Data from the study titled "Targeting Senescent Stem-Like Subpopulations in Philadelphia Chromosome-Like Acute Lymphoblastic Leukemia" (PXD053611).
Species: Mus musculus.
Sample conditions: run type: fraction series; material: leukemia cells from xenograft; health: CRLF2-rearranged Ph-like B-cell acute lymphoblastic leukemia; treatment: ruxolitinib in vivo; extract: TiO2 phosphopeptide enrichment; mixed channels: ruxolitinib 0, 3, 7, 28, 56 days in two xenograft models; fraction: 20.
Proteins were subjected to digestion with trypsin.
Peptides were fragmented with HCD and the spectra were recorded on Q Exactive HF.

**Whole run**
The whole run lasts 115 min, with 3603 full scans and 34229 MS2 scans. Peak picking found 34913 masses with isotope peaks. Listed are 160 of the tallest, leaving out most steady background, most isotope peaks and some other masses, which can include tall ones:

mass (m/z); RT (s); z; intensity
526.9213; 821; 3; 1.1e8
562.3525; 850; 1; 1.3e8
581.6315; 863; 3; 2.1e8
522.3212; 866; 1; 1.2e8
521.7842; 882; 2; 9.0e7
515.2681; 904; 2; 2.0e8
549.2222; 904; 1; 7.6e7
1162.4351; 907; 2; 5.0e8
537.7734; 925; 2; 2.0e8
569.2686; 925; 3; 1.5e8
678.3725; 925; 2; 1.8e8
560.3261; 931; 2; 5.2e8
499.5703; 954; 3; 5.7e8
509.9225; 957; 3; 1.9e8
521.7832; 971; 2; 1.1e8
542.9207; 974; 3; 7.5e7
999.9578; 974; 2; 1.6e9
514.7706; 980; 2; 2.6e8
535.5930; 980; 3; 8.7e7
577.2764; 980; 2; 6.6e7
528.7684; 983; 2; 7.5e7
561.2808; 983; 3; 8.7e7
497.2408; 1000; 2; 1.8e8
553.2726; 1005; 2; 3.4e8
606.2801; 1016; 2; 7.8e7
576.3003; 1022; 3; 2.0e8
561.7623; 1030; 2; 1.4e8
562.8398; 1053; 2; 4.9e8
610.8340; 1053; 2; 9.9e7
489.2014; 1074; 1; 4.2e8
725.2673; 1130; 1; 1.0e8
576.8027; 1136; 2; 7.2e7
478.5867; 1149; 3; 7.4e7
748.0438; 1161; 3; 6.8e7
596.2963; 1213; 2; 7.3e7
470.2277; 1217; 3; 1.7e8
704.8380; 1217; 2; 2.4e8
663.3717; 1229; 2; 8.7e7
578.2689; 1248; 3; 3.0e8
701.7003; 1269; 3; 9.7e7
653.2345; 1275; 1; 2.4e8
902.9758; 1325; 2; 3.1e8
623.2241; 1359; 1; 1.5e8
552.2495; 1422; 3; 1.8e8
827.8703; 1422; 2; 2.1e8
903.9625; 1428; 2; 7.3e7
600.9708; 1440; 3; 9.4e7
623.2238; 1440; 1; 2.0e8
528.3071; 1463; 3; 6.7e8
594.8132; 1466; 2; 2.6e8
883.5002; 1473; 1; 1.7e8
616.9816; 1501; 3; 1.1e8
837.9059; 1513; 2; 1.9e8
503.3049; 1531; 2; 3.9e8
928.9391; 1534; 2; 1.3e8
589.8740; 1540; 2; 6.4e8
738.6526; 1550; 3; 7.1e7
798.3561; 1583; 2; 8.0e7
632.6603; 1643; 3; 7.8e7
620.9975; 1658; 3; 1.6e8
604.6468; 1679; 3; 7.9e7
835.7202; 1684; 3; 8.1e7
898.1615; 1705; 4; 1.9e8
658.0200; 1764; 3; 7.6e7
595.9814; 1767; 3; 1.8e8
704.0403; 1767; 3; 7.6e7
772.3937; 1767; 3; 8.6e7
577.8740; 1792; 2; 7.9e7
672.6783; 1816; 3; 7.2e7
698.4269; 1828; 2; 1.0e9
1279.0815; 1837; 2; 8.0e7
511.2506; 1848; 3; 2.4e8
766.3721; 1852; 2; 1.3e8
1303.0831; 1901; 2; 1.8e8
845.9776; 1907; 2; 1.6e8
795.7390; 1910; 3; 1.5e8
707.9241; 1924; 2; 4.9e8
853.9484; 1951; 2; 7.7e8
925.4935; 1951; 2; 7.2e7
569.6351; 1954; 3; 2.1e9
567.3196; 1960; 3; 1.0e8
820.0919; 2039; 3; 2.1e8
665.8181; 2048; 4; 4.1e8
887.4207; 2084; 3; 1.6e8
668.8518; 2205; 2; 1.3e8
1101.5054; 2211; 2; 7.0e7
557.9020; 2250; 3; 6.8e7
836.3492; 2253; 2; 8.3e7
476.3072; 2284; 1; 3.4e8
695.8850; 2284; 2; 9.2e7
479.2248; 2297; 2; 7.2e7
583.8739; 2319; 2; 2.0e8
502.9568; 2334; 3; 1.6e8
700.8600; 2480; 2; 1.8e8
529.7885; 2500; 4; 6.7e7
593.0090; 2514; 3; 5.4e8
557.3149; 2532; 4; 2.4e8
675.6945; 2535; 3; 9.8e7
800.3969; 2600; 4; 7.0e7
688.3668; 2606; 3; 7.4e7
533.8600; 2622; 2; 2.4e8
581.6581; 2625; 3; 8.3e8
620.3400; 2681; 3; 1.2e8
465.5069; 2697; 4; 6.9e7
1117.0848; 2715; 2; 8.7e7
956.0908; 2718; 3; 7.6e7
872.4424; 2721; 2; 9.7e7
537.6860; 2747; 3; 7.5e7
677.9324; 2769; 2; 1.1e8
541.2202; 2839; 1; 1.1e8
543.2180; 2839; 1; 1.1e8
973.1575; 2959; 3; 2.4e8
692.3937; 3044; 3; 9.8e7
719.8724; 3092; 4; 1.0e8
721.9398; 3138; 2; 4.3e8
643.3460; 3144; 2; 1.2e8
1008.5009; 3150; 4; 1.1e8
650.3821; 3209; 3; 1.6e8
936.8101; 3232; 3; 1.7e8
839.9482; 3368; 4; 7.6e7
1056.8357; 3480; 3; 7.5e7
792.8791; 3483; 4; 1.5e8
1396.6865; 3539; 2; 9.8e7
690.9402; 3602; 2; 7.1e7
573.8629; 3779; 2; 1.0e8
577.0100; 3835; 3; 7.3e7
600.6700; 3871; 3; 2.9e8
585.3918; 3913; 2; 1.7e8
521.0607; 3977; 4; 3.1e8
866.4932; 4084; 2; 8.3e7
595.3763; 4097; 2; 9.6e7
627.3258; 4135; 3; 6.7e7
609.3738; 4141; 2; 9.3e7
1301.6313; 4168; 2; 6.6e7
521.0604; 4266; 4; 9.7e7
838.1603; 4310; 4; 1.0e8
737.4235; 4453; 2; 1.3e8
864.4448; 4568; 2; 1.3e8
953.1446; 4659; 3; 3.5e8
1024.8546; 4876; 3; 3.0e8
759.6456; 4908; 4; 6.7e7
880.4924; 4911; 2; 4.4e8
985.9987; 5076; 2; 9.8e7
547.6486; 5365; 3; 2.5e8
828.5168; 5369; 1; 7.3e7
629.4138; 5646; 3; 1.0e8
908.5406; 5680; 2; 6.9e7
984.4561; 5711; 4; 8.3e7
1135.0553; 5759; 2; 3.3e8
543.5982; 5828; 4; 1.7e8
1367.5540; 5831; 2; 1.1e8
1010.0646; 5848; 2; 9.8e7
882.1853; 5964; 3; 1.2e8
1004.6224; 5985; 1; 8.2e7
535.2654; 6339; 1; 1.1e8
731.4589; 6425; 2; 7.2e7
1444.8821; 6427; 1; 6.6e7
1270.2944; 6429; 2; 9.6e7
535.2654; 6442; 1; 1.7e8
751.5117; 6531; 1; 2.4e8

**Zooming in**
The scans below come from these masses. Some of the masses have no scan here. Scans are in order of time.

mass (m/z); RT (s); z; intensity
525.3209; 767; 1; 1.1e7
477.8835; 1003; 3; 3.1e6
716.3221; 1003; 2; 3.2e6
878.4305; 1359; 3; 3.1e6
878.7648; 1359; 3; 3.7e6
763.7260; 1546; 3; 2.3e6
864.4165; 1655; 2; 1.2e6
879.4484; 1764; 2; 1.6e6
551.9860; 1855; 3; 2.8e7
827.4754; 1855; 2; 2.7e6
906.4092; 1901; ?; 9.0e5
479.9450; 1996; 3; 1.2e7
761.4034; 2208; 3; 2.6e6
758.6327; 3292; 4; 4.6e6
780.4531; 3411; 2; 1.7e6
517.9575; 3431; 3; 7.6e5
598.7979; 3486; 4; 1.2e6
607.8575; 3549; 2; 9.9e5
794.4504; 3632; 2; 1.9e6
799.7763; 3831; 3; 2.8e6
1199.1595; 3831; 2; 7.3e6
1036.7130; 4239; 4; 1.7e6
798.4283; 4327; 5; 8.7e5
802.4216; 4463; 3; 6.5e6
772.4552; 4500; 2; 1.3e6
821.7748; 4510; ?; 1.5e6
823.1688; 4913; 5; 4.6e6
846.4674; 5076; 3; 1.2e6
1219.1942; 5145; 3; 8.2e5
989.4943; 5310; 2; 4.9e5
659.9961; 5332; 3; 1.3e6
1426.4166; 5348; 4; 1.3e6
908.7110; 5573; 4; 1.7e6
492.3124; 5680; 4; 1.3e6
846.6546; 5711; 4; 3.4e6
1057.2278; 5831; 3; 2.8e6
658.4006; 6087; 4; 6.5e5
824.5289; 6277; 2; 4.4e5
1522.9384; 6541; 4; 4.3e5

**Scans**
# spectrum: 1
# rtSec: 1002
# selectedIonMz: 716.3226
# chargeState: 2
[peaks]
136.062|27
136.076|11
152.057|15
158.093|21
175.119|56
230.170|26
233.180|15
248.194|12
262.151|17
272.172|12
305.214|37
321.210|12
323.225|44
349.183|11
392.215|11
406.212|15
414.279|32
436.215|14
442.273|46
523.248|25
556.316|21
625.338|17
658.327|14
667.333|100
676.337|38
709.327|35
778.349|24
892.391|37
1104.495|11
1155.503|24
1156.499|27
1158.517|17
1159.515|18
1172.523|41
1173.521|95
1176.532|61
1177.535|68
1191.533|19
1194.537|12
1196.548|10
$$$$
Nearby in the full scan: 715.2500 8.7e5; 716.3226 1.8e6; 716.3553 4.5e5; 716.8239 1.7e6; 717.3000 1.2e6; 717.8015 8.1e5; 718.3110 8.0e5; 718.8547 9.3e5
Plausible peptides: {"(+304.21)-HNS(+79.97)WSSSSR": 0.99}
Annotation: 158.093 (y1-NH3); 175.119 (y1); 262.151 (y2); 305.214 (intact tag); 349.183 (y3); 406.212 (b4-H3PO4^2); 414.279 (a1); 436.215 (y4); 442.273 (b1); 523.248 (y5); 556.316 (b2); 625.338 (b3-H3PO4); 667.333 (precursor-H3PO4^2); 709.327 (y6); 778.349 (y7-H3PO4); 892.391 (y8-H3PO4)

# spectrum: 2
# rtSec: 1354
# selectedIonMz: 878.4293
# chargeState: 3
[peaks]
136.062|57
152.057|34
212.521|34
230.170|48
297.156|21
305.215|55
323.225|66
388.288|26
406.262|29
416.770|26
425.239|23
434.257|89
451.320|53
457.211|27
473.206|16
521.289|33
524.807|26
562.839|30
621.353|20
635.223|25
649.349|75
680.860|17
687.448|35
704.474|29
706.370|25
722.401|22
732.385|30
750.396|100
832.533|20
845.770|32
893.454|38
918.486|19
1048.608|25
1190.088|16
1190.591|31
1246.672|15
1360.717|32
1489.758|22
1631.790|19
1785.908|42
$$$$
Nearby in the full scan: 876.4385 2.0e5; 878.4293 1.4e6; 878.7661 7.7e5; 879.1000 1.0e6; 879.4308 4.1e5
Plausible peptides: {"(+304.21)-ESQTPAQENS(+79.97)ESEQPRK(+304.21)": 0.98}
Annotation: 297.156 (int PAQ); 305.215 (intact tag); 406.262 (a1); 416.770 (y4^2); 434.257 (b1); 451.320 (y1); 521.289 (b2); 524.807 (y6^2); 621.353 (a3); 649.349 (b3); 680.860 (y9-H3PO4^2); 687.448 (y3-NH3); 704.474 (y3); 722.401 (a4); 732.385 (b4-H2O); 750.396 (b4); 832.533 (y4); 845.770 (precursor-H3PO4^3); 893.454 (y13-H3PO4^2); 918.486 (b6); 1048.608 (y6); 1246.672 (y8-H3PO4); 1360.717 (y9-H3PO4); 1489.758 (y10-H3PO4); 1785.908 (y13-H3PO4)

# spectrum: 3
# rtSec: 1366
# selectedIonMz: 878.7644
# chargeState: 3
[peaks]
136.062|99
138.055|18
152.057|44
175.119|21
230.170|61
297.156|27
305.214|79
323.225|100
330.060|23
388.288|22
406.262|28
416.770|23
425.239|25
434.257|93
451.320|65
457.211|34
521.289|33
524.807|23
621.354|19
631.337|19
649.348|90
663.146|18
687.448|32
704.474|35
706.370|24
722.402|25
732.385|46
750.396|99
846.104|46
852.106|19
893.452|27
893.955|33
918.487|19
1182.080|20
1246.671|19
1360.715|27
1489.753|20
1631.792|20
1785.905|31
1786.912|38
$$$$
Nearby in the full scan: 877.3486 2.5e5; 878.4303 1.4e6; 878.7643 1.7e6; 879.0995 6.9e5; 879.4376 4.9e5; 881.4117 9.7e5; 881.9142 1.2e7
Plausible peptides: {"(+304.21)-ESQTPAQENS(+79.97)ESEQPRK(+304.21) isolated at M+1": 0.70, "(+304.21)-ESQTPAQENSES(+79.97)EQPRK(+304.21) isolated at M+1": 0.30}
Annotation, assuming the first: 297.156 (int PAQ); 305.214 (intact tag); 406.262 (a1); 416.770 (y4^2); 434.257 (b1); 451.320 (y1); 521.289 (b2); 524.807 (y6^2); 621.354 (a3); 631.337 (b3-H2O); 649.348 (b3); 687.448 (y3-NH3); 704.474 (y3); 722.402 (a4); 732.385 (b4-H2O); 750.396 (b4); 893.452 (y13-H3PO4^2); 893.955 (y13-H3PO4^2 isotope); 918.487 (b6); 1246.671 (y8-H3PO4); 1360.715 (y9-H3PO4); 1489.753 (y10-H3PO4); 1785.905 (y13-H3PO4); 1786.912 (y13-H3PO4 isotope)

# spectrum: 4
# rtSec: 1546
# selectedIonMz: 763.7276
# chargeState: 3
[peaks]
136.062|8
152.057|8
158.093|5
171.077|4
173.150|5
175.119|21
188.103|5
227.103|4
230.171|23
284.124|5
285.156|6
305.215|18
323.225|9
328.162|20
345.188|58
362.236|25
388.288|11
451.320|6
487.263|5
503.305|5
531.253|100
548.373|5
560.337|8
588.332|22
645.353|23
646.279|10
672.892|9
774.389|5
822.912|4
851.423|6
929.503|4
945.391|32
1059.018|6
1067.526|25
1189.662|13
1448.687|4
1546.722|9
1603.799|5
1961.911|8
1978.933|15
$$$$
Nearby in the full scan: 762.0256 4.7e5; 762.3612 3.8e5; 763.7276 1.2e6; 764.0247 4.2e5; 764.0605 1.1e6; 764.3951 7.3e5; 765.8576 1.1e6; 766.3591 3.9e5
Plausible peptides: {"(+304.21)-GPEGPP(+15.99)GK(+304.21)P(+15.99)GEDGEP(+15.99)GR": 0.75}
Annotation: 158.093 (y1-NH3); 171.077 (int P(+15.99)G); 175.119 (y1); 227.103 (int PE); 284.124 (int PEG); 305.215 (intact tag); 328.162 (y3-NH3); 345.188 (y3); 362.236 (b1); 531.253 (y5); 560.337 (a3); 588.332 (b3); 645.353 (b4); 646.279 (y6); 672.892 (b8^2); 774.389 (y12^2); 822.912 (y13^2); 851.423 (y14^2); 945.391 (y9)

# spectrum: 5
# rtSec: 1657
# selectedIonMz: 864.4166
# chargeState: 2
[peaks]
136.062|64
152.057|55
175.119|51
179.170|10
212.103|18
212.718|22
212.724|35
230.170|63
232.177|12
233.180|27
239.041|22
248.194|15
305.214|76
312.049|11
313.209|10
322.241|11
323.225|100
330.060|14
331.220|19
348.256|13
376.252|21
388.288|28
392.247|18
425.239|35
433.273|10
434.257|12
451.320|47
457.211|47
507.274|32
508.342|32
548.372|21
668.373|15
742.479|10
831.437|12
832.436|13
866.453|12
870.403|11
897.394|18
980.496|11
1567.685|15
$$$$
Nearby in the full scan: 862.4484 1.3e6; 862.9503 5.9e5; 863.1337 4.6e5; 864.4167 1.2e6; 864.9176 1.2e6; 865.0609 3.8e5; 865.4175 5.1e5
Plausible peptides: {"(+304.21)-SDTC(+57.02)EYC(+57.02)GK(+304.21)": 0.99}
Annotation: 305.214 (intact tag); 392.247 (b1); 451.320 (y1); 507.274 (b2); 508.342 (y2); 668.373 (y3); 831.437 (y4); 897.394 (b5)

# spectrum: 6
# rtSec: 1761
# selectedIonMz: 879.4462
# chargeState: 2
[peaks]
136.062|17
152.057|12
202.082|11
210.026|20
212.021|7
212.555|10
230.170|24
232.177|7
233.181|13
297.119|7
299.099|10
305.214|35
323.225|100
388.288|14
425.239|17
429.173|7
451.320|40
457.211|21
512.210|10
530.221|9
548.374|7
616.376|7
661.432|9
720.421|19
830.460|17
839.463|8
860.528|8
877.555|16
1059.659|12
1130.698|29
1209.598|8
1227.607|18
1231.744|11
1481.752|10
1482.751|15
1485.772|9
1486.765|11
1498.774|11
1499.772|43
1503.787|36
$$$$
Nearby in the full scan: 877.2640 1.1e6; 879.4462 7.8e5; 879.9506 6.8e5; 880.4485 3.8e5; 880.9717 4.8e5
Plausible peptides: {"(+42.01)-ASNNTAS(+79.97)IAQARK(+304.21)": 0.90}
Annotation: 297.119 (b3-H2O); 305.214 (intact tag); 429.173 (b4); 451.320 (y1); 512.210 (b5-H2O); 530.221 (b5); 616.376 (y9-H3PO4^2); 661.432 (y3-NH3); 830.460 (precursor-H3PO4^2); 860.528 (y5-NH3); 877.555 (y5); 1059.659 (y7-H3PO4); 1130.698 (y8-H3PO4); 1209.598 (b12-H3PO4); 1231.744 (y9-H3PO4)

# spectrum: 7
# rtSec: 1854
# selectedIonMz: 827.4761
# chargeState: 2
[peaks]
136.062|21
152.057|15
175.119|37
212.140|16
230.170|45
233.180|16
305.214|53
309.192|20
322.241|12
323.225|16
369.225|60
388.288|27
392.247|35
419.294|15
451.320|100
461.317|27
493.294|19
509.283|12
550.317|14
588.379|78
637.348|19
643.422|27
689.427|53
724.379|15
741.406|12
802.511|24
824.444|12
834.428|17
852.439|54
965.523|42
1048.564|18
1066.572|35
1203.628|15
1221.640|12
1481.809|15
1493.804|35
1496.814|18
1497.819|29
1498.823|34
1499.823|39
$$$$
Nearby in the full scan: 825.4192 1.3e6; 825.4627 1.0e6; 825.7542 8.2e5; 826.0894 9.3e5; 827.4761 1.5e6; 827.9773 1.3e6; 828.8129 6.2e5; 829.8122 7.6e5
Plausible peptides: {"(+304.21)-STGSSQLTHK(+304.21)": 0.99}
Annotation: 305.214 (intact tag); 392.247 (b1); 451.320 (y1); 493.294 (b2); 550.317 (b3); 588.379 (y2); 637.348 (b4); 689.427 (y3); 724.379 (b5); 802.511 (y4); 824.444 (a6); 834.428 (b6-H2O); 852.439 (b6); 965.523 (b7); 1048.564 (b8-H2O); 1066.572 (b8); 1203.628 (b9)

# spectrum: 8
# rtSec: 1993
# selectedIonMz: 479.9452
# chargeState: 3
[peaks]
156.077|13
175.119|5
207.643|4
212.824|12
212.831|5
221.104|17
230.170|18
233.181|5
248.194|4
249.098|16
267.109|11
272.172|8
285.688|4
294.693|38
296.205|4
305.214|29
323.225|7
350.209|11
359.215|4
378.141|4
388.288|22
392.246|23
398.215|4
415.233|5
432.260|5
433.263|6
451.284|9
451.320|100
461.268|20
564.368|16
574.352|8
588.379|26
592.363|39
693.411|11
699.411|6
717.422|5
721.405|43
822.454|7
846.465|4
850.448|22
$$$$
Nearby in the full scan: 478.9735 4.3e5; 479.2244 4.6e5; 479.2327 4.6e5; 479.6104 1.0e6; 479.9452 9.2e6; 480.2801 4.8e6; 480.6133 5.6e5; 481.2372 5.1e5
Plausible peptides: {"(+304.21)-SSLEEHK(+304.21)": 0.99}
Annotation: 249.098 (int EH-H2O); 267.109 (int EH); 294.693 (y2^2); 305.214 (intact tag); 350.209 (y3-H2O^2); 359.215 (y3^2); 392.246 (b1); 451.284 (a2); 451.320 (y1); 461.268 (b2-H2O); 564.368 (a3); 574.352 (b3-H2O); 588.379 (y2); 592.363 (b3); 693.411 (a4); 699.411 (y3-H2O); 717.422 (y3); 721.405 (b4); 822.454 (a5); 846.465 (y4); 850.448 (b5)

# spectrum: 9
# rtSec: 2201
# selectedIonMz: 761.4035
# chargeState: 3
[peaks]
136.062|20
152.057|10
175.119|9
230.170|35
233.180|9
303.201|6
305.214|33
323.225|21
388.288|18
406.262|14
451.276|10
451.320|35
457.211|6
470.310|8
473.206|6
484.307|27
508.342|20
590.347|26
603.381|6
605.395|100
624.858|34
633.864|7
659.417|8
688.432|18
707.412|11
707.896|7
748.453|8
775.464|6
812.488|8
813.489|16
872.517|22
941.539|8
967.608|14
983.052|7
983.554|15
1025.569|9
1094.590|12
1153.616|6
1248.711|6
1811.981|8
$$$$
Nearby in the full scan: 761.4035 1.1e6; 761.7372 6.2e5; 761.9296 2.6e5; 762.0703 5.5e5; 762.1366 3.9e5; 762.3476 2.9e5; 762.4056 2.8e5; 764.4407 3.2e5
Plausible peptides: {"(+304.21)-TK(+304.21)EPDS(+79.97)PSM(+15.99)PGK(+304.21)": 0.90, "(+304.21)-TK(+304.21)EPDSPS(+79.97)M(+15.99)PGK(+304.21)": 0.05}
Annotation, assuming the first: 303.201 (y3^2); 305.214 (intact tag); 406.262 (b1); 451.320 (y1); 484.307 (b3^2); 508.342 (y2); 590.347 (b5^2); 605.395 (y3); 624.858 (b6-H3PO4^2); 688.432 (y4-CH4SO); 775.464 (y5-CH4SO); 872.517 (y6-CH4SO); 967.608 (b3); 1248.711 (b6-H3PO4)

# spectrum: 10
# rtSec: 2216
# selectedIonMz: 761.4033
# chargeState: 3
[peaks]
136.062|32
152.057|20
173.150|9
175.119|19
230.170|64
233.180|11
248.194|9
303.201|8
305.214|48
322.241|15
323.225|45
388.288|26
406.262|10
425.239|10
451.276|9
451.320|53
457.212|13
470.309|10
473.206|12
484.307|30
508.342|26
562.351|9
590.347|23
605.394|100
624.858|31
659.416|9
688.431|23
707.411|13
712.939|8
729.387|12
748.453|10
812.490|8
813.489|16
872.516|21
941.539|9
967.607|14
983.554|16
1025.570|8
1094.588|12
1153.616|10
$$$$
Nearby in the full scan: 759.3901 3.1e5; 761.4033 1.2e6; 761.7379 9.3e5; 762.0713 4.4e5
Same precursor as scan 9 and at about the same time. Shared peaks include that scan's b1, b3, b3^2, b5^2, y1, y2, y3 and y3^2.
Plausible peptides: {"(+304.21)-TK(+304.21)EPDS(+79.97)PSM(+15.99)PGK(+304.21)": 0.98}
Annotation: 303.201 (y3^2); 305.214 (intact tag); 406.262 (b1); 451.320 (y1); 484.307 (b3^2); 508.342 (y2); 590.347 (b5^2); 605.394 (y3); 624.858 (b6-H3PO4^2); 688.431 (y4-CH4SO); 872.516 (y6-CH4SO); 967.607 (b3)

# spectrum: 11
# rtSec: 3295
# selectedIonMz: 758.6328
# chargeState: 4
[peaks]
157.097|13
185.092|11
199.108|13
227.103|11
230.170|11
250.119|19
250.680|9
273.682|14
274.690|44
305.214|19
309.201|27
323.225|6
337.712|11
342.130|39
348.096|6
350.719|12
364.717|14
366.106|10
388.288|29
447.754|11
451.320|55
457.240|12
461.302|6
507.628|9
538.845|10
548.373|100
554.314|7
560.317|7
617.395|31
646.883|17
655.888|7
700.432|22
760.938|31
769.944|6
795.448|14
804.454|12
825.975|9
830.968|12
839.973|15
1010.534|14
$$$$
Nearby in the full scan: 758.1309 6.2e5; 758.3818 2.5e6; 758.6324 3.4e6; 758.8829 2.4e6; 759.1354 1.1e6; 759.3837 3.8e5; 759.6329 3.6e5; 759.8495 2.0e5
Plausible peptides: {"(+304.21)-RK(+304.21)NS(+79.97)TDLDSAPEDPTS(+79.97)PK(+304.21) isolated at M+1": 0.70, "(+304.21)-RK(+304.21)NSTDLDS(+79.97)APEDPTS(+79.97)PK(+304.21) isolated at M+1": 0.05}
Annotation, assuming the first: 199.108 (int PT); 227.103 (int PE); 274.690 (y2^2); 305.214 (intact tag); 309.201 (y3-H3PO4^2); 342.130 (int PED); 348.096 (int PTS(+79.97)-H2O); 366.106 (int PTS(+79.97)); 451.320 (y1); 457.240 (y5^2); 538.845 (b4-H3PO4^2); 548.373 (y2); 617.395 (y3-H3PO4); 646.883 (b6-H3PO4^2); 760.938 (b8-H3PO4^2); 804.454 (b9-H3PO4^2); 839.973 (b10-H3PO4^2); 1010.534 (b13-H3PO4^2)

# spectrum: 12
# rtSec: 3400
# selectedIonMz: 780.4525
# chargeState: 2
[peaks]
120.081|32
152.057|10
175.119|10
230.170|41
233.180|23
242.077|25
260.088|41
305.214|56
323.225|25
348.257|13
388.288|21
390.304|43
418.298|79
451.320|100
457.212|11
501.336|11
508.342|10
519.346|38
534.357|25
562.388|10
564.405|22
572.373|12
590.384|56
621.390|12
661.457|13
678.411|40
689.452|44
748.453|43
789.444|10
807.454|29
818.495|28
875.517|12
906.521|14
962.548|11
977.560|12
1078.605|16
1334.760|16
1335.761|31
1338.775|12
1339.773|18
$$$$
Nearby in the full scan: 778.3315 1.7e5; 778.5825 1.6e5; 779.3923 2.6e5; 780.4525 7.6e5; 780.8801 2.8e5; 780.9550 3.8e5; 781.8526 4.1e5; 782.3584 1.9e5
Plausible peptides: {"(+304.21)-LTAVEGSM(+15.99)K(+304.21)": 0.99}
Annotation: 305.214 (intact tag); 390.304 (a1); 418.298 (b1); 451.320 (y1); 501.336 (b2-H2O); 519.346 (b2); 534.357 (y2-CH4SO); 562.388 (a3); 572.373 (b3-H2O); 590.384 (b3); 621.390 (y3-CH4SO); 661.457 (a4); 678.411 (y4-CH4SO); 689.452 (b4); 748.453 (precursor-CH4SO^2); 807.454 (y5-CH4SO); 818.495 (b5); 875.517 (b6); 906.521 (y6-CH4SO); 962.548 (b7); 977.560 (y7-CH4SO); 1078.605 (y8-CH4SO)

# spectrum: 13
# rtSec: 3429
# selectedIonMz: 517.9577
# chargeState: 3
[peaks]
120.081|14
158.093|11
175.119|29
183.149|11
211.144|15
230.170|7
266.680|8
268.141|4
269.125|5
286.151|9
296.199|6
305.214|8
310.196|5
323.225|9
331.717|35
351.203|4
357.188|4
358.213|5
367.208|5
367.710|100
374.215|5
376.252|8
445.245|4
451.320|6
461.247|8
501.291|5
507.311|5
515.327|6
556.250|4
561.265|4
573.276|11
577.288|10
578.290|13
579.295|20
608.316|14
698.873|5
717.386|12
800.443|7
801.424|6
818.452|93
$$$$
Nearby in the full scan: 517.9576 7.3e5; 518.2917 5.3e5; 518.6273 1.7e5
Plausible peptides: {"(+304.21)-ARSDPLFSAQR": 0.99}
Annotation: 120.081 (imm. F); 158.093 (y1-NH3); 175.119 (y1); 183.149 (int PL-CO); 211.144 (int PL); 266.680 (b2^2); 286.151 (y2-NH3); 305.214 (intact tag); 310.196 (b3^2); 357.188 (y3-NH3); 358.213 (int PLF); 367.710 (b4^2); 374.215 (y3); 376.252 (b1); 445.245 (int PLFS); 461.247 (y4); 515.327 (b2-NH3); 608.316 (y5); 717.386 (b4-NH3); 800.443 (y7-H2O); 801.424 (y7-NH3); 818.452 (y7)

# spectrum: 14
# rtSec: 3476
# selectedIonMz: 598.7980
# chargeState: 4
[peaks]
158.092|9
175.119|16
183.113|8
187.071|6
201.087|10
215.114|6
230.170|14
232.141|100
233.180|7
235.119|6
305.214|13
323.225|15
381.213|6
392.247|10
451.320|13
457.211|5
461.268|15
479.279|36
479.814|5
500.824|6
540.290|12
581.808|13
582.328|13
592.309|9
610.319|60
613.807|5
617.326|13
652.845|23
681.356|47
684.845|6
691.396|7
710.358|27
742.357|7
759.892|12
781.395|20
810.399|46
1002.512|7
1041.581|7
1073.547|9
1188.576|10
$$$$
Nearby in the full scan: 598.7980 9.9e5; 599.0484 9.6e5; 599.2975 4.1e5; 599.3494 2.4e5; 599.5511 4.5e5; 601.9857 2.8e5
Plausible peptides: {"(+304.21)-SSMAEVDAAM(+15.99)AARPHSIDGR": 0.99}
Annotation: 158.092 (y1-NH3); 175.119 (y1); 187.071 (int DA); 201.087 (int AE); 215.114 (y2-NH3); 232.141 (y2); 235.119 (int PH); 305.214 (intact tag); 392.247 (b1); 461.268 (b2-H2O); 479.279 (b2); 540.290 (y10^2); 581.808 (y11-CH4SO^2); 582.328 (a3); 592.309 (b3-H2O); 610.319 (b3); 613.807 (y11^2); 652.845 (y13-CH4SO^2); 681.356 (b4); 684.845 (y13^2); 710.358 (y14-CH4SO^2); 742.357 (y14^2); 781.395 (y7); 810.399 (b5)

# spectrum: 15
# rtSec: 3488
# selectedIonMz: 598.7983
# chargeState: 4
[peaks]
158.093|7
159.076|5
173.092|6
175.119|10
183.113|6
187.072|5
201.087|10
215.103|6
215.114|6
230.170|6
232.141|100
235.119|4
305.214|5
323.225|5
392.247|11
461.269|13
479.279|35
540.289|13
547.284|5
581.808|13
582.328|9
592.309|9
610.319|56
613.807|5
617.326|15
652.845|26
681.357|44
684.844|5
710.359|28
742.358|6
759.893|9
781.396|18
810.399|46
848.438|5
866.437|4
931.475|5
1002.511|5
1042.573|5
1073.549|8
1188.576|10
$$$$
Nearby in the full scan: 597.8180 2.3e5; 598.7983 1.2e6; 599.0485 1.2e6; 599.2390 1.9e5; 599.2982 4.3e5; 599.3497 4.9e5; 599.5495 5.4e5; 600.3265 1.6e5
Same precursor as scan 14 and at about the same time. Recurring here: scan 14's b5, y1, y2, y7, y10^2, y11^2, y13^2 and y14^2.
Plausible peptides: {"(+304.21)-SSMAEVDAAM(+15.99)AARPHSIDGR": 0.99}
Annotation: 158.093 (y1-NH3); 159.076 (int DA-CO); 173.092 (int AE-CO); 175.119 (y1); 187.072 (int DA); 201.087 (int AE); 215.103 (int VD); 215.114 (y2-NH3); 232.141 (y2); 235.119 (int PH); 305.214 (intact tag); 392.247 (b1); 461.269 (b2-H2O); 479.279 (b2); 540.289 (y10^2); 547.284 (y5); 581.808 (y11-CH4SO^2); 582.328 (a3); 592.309 (b3-H2O); 610.319 (b3); 613.807 (y11^2); 652.845 (y13-CH4SO^2); 681.357 (b4); 684.844 (y13^2); 710.359 (y14-CH4SO^2); 742.358 (y14^2); 781.396 (y7); 810.399 (b5)

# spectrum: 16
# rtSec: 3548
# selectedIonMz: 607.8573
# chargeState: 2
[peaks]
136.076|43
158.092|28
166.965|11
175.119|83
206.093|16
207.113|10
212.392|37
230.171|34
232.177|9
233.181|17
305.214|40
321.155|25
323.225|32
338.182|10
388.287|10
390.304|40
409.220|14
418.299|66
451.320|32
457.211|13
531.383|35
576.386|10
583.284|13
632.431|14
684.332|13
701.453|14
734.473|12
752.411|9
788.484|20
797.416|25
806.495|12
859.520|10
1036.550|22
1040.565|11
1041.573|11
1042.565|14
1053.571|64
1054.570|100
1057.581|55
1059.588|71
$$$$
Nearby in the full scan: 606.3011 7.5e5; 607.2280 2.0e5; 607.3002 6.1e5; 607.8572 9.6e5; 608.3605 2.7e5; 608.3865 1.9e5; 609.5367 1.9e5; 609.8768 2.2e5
Plausible peptides: {"(+304.21)-LLTSSAYR": 0.99}
Annotation: 136.076 (imm. Y); 158.092 (y1-NH3); 175.119 (y1); 305.214 (intact tag); 321.155 (y2-NH3); 338.182 (y2); 390.304 (a1); 409.220 (y3); 418.299 (b1); 531.383 (b2); 583.284 (y5); 632.431 (b3); 684.332 (y6); 701.453 (b4-H2O); 788.484 (b5-H2O); 797.416 (y7); 806.495 (b5); 859.520 (b6-H2O)

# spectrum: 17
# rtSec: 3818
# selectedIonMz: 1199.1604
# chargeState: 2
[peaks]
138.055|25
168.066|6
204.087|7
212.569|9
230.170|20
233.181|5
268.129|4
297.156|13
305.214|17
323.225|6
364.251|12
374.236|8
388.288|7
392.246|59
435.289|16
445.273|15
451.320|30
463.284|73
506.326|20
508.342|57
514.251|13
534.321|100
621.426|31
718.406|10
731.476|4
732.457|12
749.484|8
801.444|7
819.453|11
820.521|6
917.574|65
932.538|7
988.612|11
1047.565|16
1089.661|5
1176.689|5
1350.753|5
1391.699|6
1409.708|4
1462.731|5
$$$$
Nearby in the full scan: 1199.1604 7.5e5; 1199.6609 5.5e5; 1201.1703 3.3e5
Plausible peptides: {"(+304.21)-SAAPSTLDSSSTAPAQLGK(+304.21)": 0.99}
Annotation: 297.156 (int PAQ); 305.214 (intact tag); 364.251 (a1); 392.246 (b1); 435.289 (a2); 445.273 (b2-H2O); 451.320 (y1); 463.284 (b2); 506.326 (a3); 508.342 (y2); 514.251 (int PSTLD); 534.321 (b3); 621.426 (y3); 718.406 (b5); 731.476 (y4-H2O); 732.457 (y4-NH3); 749.484 (y4); 801.444 (b6-H2O); 819.453 (b6); 820.521 (y5); 917.574 (y6); 932.538 (b7); 988.612 (y7); 1047.565 (b8); 1089.661 (y8); 1176.689 (y9); 1350.753 (y11); 1391.699 (b12-H2O); 1409.708 (b12); 1462.731 (b13-H2O)

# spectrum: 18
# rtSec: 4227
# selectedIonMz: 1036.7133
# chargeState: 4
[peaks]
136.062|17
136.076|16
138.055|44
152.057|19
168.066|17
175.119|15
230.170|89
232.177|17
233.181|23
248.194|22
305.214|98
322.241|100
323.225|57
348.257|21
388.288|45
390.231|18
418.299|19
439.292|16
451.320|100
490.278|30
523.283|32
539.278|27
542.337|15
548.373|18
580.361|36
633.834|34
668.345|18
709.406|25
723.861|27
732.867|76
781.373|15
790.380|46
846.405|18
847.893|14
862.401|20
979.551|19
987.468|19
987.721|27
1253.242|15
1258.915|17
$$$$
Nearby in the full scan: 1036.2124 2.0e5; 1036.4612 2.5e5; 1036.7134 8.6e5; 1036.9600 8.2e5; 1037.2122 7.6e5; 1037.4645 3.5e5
Plausible peptides: unknown

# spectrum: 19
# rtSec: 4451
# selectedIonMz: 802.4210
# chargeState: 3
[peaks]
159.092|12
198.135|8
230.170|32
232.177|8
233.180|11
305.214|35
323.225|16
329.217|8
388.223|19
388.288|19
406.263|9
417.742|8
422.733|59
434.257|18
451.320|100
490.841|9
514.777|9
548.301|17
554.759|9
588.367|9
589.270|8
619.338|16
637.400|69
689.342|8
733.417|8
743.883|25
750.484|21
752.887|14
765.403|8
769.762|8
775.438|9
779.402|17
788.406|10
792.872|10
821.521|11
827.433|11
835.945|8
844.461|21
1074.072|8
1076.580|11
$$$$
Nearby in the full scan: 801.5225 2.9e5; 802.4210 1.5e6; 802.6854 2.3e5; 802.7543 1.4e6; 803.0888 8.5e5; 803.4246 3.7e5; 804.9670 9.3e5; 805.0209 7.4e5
Plausible peptides: {"(+304.21)-ENARS(+79.97)PSSVTGNALWK(+304.21)": 0.98}
Annotation: 159.092 (imm. W); 305.214 (intact tag); 388.223 (b4^2); 406.263 (a1); 422.733 (b5-H3PO4^2); 434.257 (b1); 451.320 (y1); 514.777 (b7-H3PO4^2); 548.301 (b2); 554.759 (b7-H2O^2); 619.338 (b3); 637.400 (y2); 743.883 (b12-H3PO4^2); 750.484 (y3); 769.762 (precursor-H3PO4^3); 775.438 (b4); 779.402 (b13-H3PO4^2); 792.872 (b12^2); 821.521 (y4); 835.945 (b14-H3PO4^2); 844.461 (b5-H3PO4)

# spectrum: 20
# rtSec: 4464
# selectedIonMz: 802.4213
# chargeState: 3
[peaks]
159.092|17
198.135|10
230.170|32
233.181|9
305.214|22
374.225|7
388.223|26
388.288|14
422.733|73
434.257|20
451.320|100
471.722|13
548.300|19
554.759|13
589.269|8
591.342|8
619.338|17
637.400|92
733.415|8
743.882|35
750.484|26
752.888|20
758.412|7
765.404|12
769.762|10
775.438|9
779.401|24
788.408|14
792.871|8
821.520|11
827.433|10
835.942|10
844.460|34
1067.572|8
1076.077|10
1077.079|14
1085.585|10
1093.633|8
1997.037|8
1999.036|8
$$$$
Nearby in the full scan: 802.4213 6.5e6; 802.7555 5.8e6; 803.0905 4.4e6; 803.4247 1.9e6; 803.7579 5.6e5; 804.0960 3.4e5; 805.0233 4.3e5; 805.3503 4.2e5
Same precursor as scan 19 and at about the same time. Shared peaks include that scan's b3, b4, b4^2, b12^2, y1, y2, y3 and y4.
Plausible peptides: {"(+304.21)-ENARS(+79.97)PSSVTGNALWK(+304.21)": 0.99}
Annotation: 159.092 (imm. W); 305.214 (intact tag); 388.223 (b4^2); 422.733 (b5-H3PO4^2); 434.257 (b1); 451.320 (y1); 471.722 (b5^2); 548.300 (b2); 554.759 (b7-H2O^2); 591.342 (a3); 619.338 (b3); 637.400 (y2); 743.882 (b12-H3PO4^2); 750.484 (y3); 758.412 (b4-NH3); 769.762 (precursor-H3PO4^3); 775.438 (b4); 779.401 (b13-H3PO4^2); 792.871 (b12^2); 821.520 (y4); 835.942 (b14-H3PO4^2); 844.460 (b5-H3PO4); 1093.633 (y7)

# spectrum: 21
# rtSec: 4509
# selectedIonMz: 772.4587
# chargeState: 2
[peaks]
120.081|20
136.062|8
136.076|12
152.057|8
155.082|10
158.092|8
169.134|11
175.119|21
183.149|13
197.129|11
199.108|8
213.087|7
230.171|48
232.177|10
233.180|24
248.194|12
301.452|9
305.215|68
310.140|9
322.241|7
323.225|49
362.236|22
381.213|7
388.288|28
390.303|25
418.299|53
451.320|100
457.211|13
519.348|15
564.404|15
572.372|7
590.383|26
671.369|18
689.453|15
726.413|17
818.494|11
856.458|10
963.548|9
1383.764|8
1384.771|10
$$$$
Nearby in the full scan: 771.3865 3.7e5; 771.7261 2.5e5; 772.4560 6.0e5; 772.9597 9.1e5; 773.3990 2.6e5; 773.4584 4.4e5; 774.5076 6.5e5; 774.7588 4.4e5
Compared with scan 12, the neutral mass is about 15.99 Da lighter. Recurring here: that scan's b1, b2, b3, b4, b5 and y1.
Plausible peptides: {"(+304.21)-LTAVEGSMK(+304.21)": 0.99}
Annotation: 305.215 (intact tag); 390.303 (a1); 418.299 (b1); 451.320 (y1); 519.348 (b2); 572.372 (b3-H2O); 590.383 (b3); 689.453 (b4); 726.413 (y4); 818.494 (b5)

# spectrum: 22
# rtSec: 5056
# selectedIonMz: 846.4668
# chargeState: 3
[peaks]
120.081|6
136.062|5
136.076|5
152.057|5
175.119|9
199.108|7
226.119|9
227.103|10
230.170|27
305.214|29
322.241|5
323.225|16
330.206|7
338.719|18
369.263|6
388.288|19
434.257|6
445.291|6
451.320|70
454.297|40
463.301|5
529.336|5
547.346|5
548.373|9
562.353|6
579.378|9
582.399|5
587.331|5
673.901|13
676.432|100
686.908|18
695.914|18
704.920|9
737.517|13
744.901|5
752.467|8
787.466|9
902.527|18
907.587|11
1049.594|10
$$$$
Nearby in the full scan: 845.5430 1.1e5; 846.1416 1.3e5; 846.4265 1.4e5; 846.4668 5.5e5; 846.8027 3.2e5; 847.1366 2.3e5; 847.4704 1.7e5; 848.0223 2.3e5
Plausible peptides: {"(+304.21)-K(+304.21)TS(+79.97)PASLDFPEPQK(+304.21)": 0.90}
Annotation: 120.081 (imm. F); 199.108 (int PE-CO); 226.119 (int PQ); 227.103 (int PE); 305.214 (intact tag); 330.206 (y3-NH3^2); 338.719 (y3^2); 369.263 (b1^2); 451.320 (y1); 454.297 (b3-H3PO4^2); 562.353 (y2-NH3); 579.378 (y2); 587.331 (b5^2); 676.432 (y3); 695.914 (b8-H3PO4^2); 737.517 (b1); 744.901 (b8^2); 787.466 (y4-H2O); 902.527 (y5); 907.587 (b3-H3PO4); 1049.594 (y6)

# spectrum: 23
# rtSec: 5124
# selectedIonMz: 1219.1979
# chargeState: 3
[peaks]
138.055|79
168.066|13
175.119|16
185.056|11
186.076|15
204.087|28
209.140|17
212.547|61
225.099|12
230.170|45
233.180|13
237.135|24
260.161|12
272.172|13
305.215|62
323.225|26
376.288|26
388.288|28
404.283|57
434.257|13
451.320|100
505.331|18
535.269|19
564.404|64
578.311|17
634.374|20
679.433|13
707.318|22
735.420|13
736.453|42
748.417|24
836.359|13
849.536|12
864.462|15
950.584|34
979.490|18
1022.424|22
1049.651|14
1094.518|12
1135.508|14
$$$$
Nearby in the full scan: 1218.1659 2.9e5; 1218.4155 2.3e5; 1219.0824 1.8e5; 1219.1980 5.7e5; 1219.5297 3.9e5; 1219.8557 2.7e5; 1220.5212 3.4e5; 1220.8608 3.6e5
Plausible peptides: {"(+304.21)-VTETEDDS(+79.97)DSDSDDDEDDVHVTIGDIK(+304.21) isolated at M+1": 0.40, "(+304.21)-VTETEDDSDS(+79.97)DSDDDEDDVHVTIGDIK(+304.21) isolated at M+1": 0.30, "(+304.21)-VTETEDDSDSDS(+79.97)DDDEDDVHVTIGDIK(+304.21) isolated at M+1": 0.25}
Annotation, assuming the first: 209.140 (int VH-CO); 237.135 (int VH); 305.215 (intact tag); 376.288 (a1); 404.283 (b1); 451.320 (y1); 505.331 (b2); 564.404 (y2); 634.374 (b3); 679.433 (y3); 735.420 (b4); 736.453 (y4); 849.536 (y5); 864.462 (b5); 950.584 (y6); 979.490 (b6); 1049.651 (y7); 1094.518 (b7)

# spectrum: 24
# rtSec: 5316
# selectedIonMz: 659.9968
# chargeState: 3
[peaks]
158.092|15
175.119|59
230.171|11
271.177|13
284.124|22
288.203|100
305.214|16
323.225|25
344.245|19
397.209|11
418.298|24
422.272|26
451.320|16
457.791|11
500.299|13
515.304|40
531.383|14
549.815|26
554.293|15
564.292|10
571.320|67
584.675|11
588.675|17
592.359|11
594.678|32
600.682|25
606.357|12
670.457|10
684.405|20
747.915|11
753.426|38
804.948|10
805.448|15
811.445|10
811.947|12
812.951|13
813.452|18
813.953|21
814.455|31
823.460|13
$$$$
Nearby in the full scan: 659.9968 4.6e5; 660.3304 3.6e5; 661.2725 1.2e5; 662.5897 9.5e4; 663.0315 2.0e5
Plausible peptides: {"(+304.21)-LLRSS(+79.97)ADS(+79.97)LPGELR": 0.60, "(+304.21)-LLRS(+79.97)SADS(+79.97)LPGELR": 0.35}
Annotation, assuming the first: 158.092 (y1-NH3); 175.119 (y1); 271.177 (y2-NH3); 284.124 (int PGE); 288.203 (y2); 305.214 (intact tag); 344.245 (b3^2); 397.209 (int LPGE); 418.298 (b1); 422.272 (b5-H3PO4^2); 457.791 (b6-H3PO4^2); 515.304 (b7-H3PO4^2); 531.383 (b2); 554.293 (y5-NH3); 564.292 (b7^2); 571.320 (y5); 670.457 (b3-NH3); 684.405 (y6); 753.426 (y7-H3PO4)

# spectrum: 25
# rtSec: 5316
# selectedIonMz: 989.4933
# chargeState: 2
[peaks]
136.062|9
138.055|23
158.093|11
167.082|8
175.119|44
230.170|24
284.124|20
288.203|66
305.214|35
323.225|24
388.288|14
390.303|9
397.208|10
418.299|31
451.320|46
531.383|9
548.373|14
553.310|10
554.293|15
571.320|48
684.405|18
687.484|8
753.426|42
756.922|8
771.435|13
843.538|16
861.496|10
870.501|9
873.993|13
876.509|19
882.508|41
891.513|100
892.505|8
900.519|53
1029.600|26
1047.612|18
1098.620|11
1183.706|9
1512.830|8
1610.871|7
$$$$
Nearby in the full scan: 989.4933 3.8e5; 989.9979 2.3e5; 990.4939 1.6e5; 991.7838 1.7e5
Plausible peptides: {"(+304.21)-LLRSS(+79.97)ADS(+79.97)LPGELR": 0.65, "(+304.21)-LLRS(+79.97)SADS(+79.97)LPGELR": 0.35}
Annotation, assuming the first: 158.093 (y1-NH3); 175.119 (y1); 284.124 (int PGE); 288.203 (y2); 305.214 (intact tag); 390.303 (a1); 397.208 (int LPGE); 418.299 (b1); 531.383 (b2); 553.310 (y5-H2O); 554.293 (y5-NH3); 571.320 (y5); 684.405 (y6); 687.484 (b3); 753.426 (y7-H3PO4); 843.538 (b5-H3PO4); 1029.600 (b7-H3PO4)

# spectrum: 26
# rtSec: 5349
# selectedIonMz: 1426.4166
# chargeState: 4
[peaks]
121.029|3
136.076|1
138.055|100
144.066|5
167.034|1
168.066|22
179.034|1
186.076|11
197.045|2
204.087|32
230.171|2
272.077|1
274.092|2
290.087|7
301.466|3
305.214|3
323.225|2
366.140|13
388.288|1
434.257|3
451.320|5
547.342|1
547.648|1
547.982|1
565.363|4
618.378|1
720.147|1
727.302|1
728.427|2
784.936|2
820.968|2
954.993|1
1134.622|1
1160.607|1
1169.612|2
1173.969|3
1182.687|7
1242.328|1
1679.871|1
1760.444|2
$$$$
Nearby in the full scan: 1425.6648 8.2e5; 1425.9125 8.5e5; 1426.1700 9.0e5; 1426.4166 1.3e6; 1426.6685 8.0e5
Plausible peptides: unassigned

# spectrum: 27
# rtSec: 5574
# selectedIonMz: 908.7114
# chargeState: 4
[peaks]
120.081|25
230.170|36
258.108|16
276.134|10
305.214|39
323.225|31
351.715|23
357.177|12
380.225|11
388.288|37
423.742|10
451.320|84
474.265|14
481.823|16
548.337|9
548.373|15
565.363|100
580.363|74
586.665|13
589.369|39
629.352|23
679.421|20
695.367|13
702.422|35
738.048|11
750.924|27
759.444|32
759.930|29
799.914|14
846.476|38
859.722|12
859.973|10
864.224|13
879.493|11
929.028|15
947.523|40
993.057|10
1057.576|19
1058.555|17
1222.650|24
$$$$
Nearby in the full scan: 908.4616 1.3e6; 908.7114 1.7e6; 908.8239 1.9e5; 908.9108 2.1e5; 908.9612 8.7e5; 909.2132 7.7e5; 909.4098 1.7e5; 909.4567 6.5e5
Plausible peptides: {"(+304.21)-K(+304.21)RS(+79.97)QS(+79.97)PEDLSGVQEVFQTSGHNK(+304.21) isolated at M+1": 0.70, "(+304.21)-K(+304.21)RSQS(+79.97)PEDLS(+79.97)GVQEVFQTSGHNK(+304.21) isolated at M+1": 0.10, "(+304.21)-K(+304.21)RS(+79.97)QSPEDLS(+79.97)GVQEVFQTSGHNK(+304.21) isolated at M+1": 0.10}
Annotation, assuming the first: 120.081 (imm. F); 258.108 (int QE); 276.134 (int FQ); 305.214 (intact tag); 351.715 (y3^2); 357.177 (int VQE); 380.225 (y4^2); 423.742 (y5^2); 451.320 (y1); 474.265 (y6^2); 481.823 (b3-H3PO4^2); 548.337 (y2-NH3); 565.363 (y2); 629.352 (b5-H3PO4^2); 702.422 (y3); 759.444 (y4); 799.914 (b8-H3PO4^2); 846.476 (y5); 947.523 (y6); 1057.576 (y7-H2O); 1058.555 (y7-NH3); 1222.650 (y8)

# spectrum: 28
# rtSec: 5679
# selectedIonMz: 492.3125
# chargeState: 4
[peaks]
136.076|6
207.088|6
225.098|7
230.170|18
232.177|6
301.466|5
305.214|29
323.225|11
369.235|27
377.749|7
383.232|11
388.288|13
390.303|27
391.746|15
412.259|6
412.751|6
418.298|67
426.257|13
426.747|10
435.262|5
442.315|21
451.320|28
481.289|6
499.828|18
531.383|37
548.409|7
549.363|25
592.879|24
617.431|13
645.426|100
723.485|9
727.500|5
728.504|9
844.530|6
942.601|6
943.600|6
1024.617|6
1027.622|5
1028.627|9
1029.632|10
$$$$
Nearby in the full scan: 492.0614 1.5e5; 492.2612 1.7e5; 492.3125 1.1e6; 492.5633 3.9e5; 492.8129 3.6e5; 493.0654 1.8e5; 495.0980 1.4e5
Plausible peptides: {"(+304.21)-ILNHSVDK(+304.21)K(+304.21)": 0.99}
Annotation: 207.088 (int HS-H2O); 225.098 (int HS); 305.214 (intact tag); 383.232 (b4-NH3^2); 390.303 (a1); 391.746 (b4^2); 418.298 (b1); 426.257 (b5-H2O^2); 426.747 (b5-NH3^2); 435.262 (b5^2); 442.315 (y2^2); 451.320 (y1); 499.828 (y3^2); 531.383 (b2); 549.363 (y4^2); 592.879 (y5^2); 617.431 (a3); 645.426 (b3)

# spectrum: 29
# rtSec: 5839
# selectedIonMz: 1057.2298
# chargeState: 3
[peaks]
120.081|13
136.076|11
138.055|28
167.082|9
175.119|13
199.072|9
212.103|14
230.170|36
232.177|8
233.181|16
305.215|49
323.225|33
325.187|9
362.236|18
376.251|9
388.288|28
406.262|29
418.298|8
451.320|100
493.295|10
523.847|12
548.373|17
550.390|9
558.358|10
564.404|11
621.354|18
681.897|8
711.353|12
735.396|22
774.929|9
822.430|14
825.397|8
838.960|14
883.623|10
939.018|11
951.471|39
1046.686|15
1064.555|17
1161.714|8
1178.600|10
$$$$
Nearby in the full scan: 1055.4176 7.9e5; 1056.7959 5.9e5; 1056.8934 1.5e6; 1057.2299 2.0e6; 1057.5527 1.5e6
Plausible peptides: no reliable match

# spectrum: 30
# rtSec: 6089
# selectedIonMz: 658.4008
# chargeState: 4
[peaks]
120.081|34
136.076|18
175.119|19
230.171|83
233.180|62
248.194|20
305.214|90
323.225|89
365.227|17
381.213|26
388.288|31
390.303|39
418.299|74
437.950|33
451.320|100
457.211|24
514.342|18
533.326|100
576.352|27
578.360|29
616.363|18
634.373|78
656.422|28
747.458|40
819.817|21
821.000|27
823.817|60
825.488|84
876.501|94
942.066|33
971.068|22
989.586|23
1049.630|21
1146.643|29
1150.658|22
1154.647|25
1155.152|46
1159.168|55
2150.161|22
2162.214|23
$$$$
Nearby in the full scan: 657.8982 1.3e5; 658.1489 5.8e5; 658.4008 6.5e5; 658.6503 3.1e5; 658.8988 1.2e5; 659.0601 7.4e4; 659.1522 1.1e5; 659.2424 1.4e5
Plausible peptides: {"(+304.21)-IDTIEIITDRQSGK(+304.21)K(+304.21) isolated at M+1": 0.99}
Annotation: 305.214 (intact tag); 390.303 (a1); 418.299 (b1); 437.950 (y6^3); 451.320 (y1); 514.342 (y4^2); 533.326 (b2); 616.363 (b3-H2O); 634.373 (b3); 656.422 (y6^2); 747.458 (b4); 821.000 (y9^2); 876.501 (b5); 942.066 (y11^2); 989.586 (b6); 2162.214 (b14-NH3)

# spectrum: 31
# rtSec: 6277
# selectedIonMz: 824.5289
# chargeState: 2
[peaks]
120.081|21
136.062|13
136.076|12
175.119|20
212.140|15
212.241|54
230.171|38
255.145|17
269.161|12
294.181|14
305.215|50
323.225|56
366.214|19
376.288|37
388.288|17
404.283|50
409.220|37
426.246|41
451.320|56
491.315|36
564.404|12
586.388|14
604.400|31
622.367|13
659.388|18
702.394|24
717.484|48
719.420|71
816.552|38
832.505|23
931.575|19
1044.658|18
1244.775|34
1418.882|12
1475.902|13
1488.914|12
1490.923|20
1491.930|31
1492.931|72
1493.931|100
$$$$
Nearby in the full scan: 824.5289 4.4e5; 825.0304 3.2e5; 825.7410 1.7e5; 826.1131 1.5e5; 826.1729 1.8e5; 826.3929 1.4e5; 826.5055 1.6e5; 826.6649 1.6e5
Plausible peptides: {"(+304.21)-VSLLVLPPVPGPR": 0.99}
Annotation: 175.119 (y1); 255.145 (y2-NH3); 294.181 (int PPV); 305.215 (intact tag); 376.288 (a1); 404.283 (b1); 409.220 (y4-NH3); 426.246 (y4); 491.315 (b2); 586.388 (b3-H2O); 604.400 (b3); 622.367 (y6); 702.394 (y7-NH3); 717.484 (b4); 719.420 (y7); 816.552 (b5); 832.505 (y8); 931.575 (y9); 1044.658 (y10); 1244.775 (y12)

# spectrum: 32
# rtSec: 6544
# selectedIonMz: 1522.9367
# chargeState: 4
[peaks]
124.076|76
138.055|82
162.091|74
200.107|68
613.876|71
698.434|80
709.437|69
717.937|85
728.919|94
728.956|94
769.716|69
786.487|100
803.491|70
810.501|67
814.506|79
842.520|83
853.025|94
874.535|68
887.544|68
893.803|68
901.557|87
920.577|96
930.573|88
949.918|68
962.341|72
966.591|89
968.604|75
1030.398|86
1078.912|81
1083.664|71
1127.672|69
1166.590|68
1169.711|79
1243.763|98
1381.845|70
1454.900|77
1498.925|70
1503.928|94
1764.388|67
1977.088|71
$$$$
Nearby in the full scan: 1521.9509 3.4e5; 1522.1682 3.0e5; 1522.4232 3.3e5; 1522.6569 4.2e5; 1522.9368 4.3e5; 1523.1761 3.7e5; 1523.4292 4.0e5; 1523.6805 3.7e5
Plausible peptides: not identified

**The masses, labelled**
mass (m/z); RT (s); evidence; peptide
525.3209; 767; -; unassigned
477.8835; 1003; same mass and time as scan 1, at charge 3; (+304.21)-HNS(+79.97)WSSSSR
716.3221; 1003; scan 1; (+304.21)-HNS(+79.97)WSSSSR
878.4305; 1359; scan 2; (+304.21)-ESQTPAQENS(+79.97)ESEQPRK(+304.21)
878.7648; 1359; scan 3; (+304.21)-ESQTPAQENS(+79.97)ESEQPRK(+304.21) isolated at M+1 (site uncertain)
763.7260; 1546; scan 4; (+304.21)-GPEGPP(+15.99)GK(+304.21)P(+15.99)GEDGEP(+15.99)GR (uncertain)
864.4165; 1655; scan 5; (+304.21)-SDTC(+57.02)EYC(+57.02)GK(+304.21)
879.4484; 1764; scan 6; (+42.01)-ASNNTAS(+79.97)IAQARK(+304.21)
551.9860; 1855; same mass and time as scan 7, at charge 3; (+304.21)-STGSSQLTHK(+304.21)
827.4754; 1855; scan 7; (+304.21)-STGSSQLTHK(+304.21)
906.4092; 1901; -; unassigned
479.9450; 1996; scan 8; (+304.21)-SSLEEHK(+304.21)
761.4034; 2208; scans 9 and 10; (+304.21)-TK(+304.21)EPDS(+79.97)PSM(+15.99)PGK(+304.21)
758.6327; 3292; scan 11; (+304.21)-RK(+304.21)NS(+79.97)TDLDSAPEDPTS(+79.97)PK(+304.21) isolated at M+1 (uncertain)
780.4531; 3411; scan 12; (+304.21)-LTAVEGSM(+15.99)K(+304.21)
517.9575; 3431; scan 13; (+304.21)-ARSDPLFSAQR
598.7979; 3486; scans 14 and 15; (+304.21)-SSMAEVDAAM(+15.99)AARPHSIDGR
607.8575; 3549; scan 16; (+304.21)-LLTSSAYR
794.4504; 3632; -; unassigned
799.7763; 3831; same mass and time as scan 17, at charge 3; (+304.21)-SAAPSTLDSSSTAPAQLGK(+304.21)
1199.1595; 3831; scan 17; (+304.21)-SAAPSTLDSSSTAPAQLGK(+304.21)
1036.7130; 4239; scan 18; unassigned
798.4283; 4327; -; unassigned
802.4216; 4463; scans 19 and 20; (+304.21)-ENARS(+79.97)PSSVTGNALWK(+304.21)
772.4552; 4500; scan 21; (+304.21)-LTAVEGSMK(+304.21)
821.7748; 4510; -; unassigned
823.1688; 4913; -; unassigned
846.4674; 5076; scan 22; (+304.21)-K(+304.21)TS(+79.97)PASLDFPEPQK(+304.21)
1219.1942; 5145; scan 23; (+304.21)-VTETEDDS(+79.97)DSDSDDDEDDVHVTIGDIK(+304.21) isolated at M+1 (site uncertain)
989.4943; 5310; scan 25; (+304.21)-LLRSS(+79.97)ADS(+79.97)LPGELR (site uncertain)
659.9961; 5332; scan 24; (+304.21)-LLRSS(+79.97)ADS(+79.97)LPGELR (site uncertain)
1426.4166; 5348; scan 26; unassigned
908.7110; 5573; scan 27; (+304.21)-K(+304.21)RS(+79.97)QS(+79.97)PEDLSGVQEVFQTSGHNK(+304.21) isolated at M+1 (site uncertain)
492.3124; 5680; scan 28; (+304.21)-ILNHSVDK(+304.21)K(+304.21)
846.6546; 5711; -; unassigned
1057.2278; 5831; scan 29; unassigned
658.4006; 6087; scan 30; (+304.21)-IDTIEIITDRQSGK(+304.21)K(+304.21) isolated at M+1
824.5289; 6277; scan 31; (+304.21)-VSLLVLPPVPGPR
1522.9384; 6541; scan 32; unassigned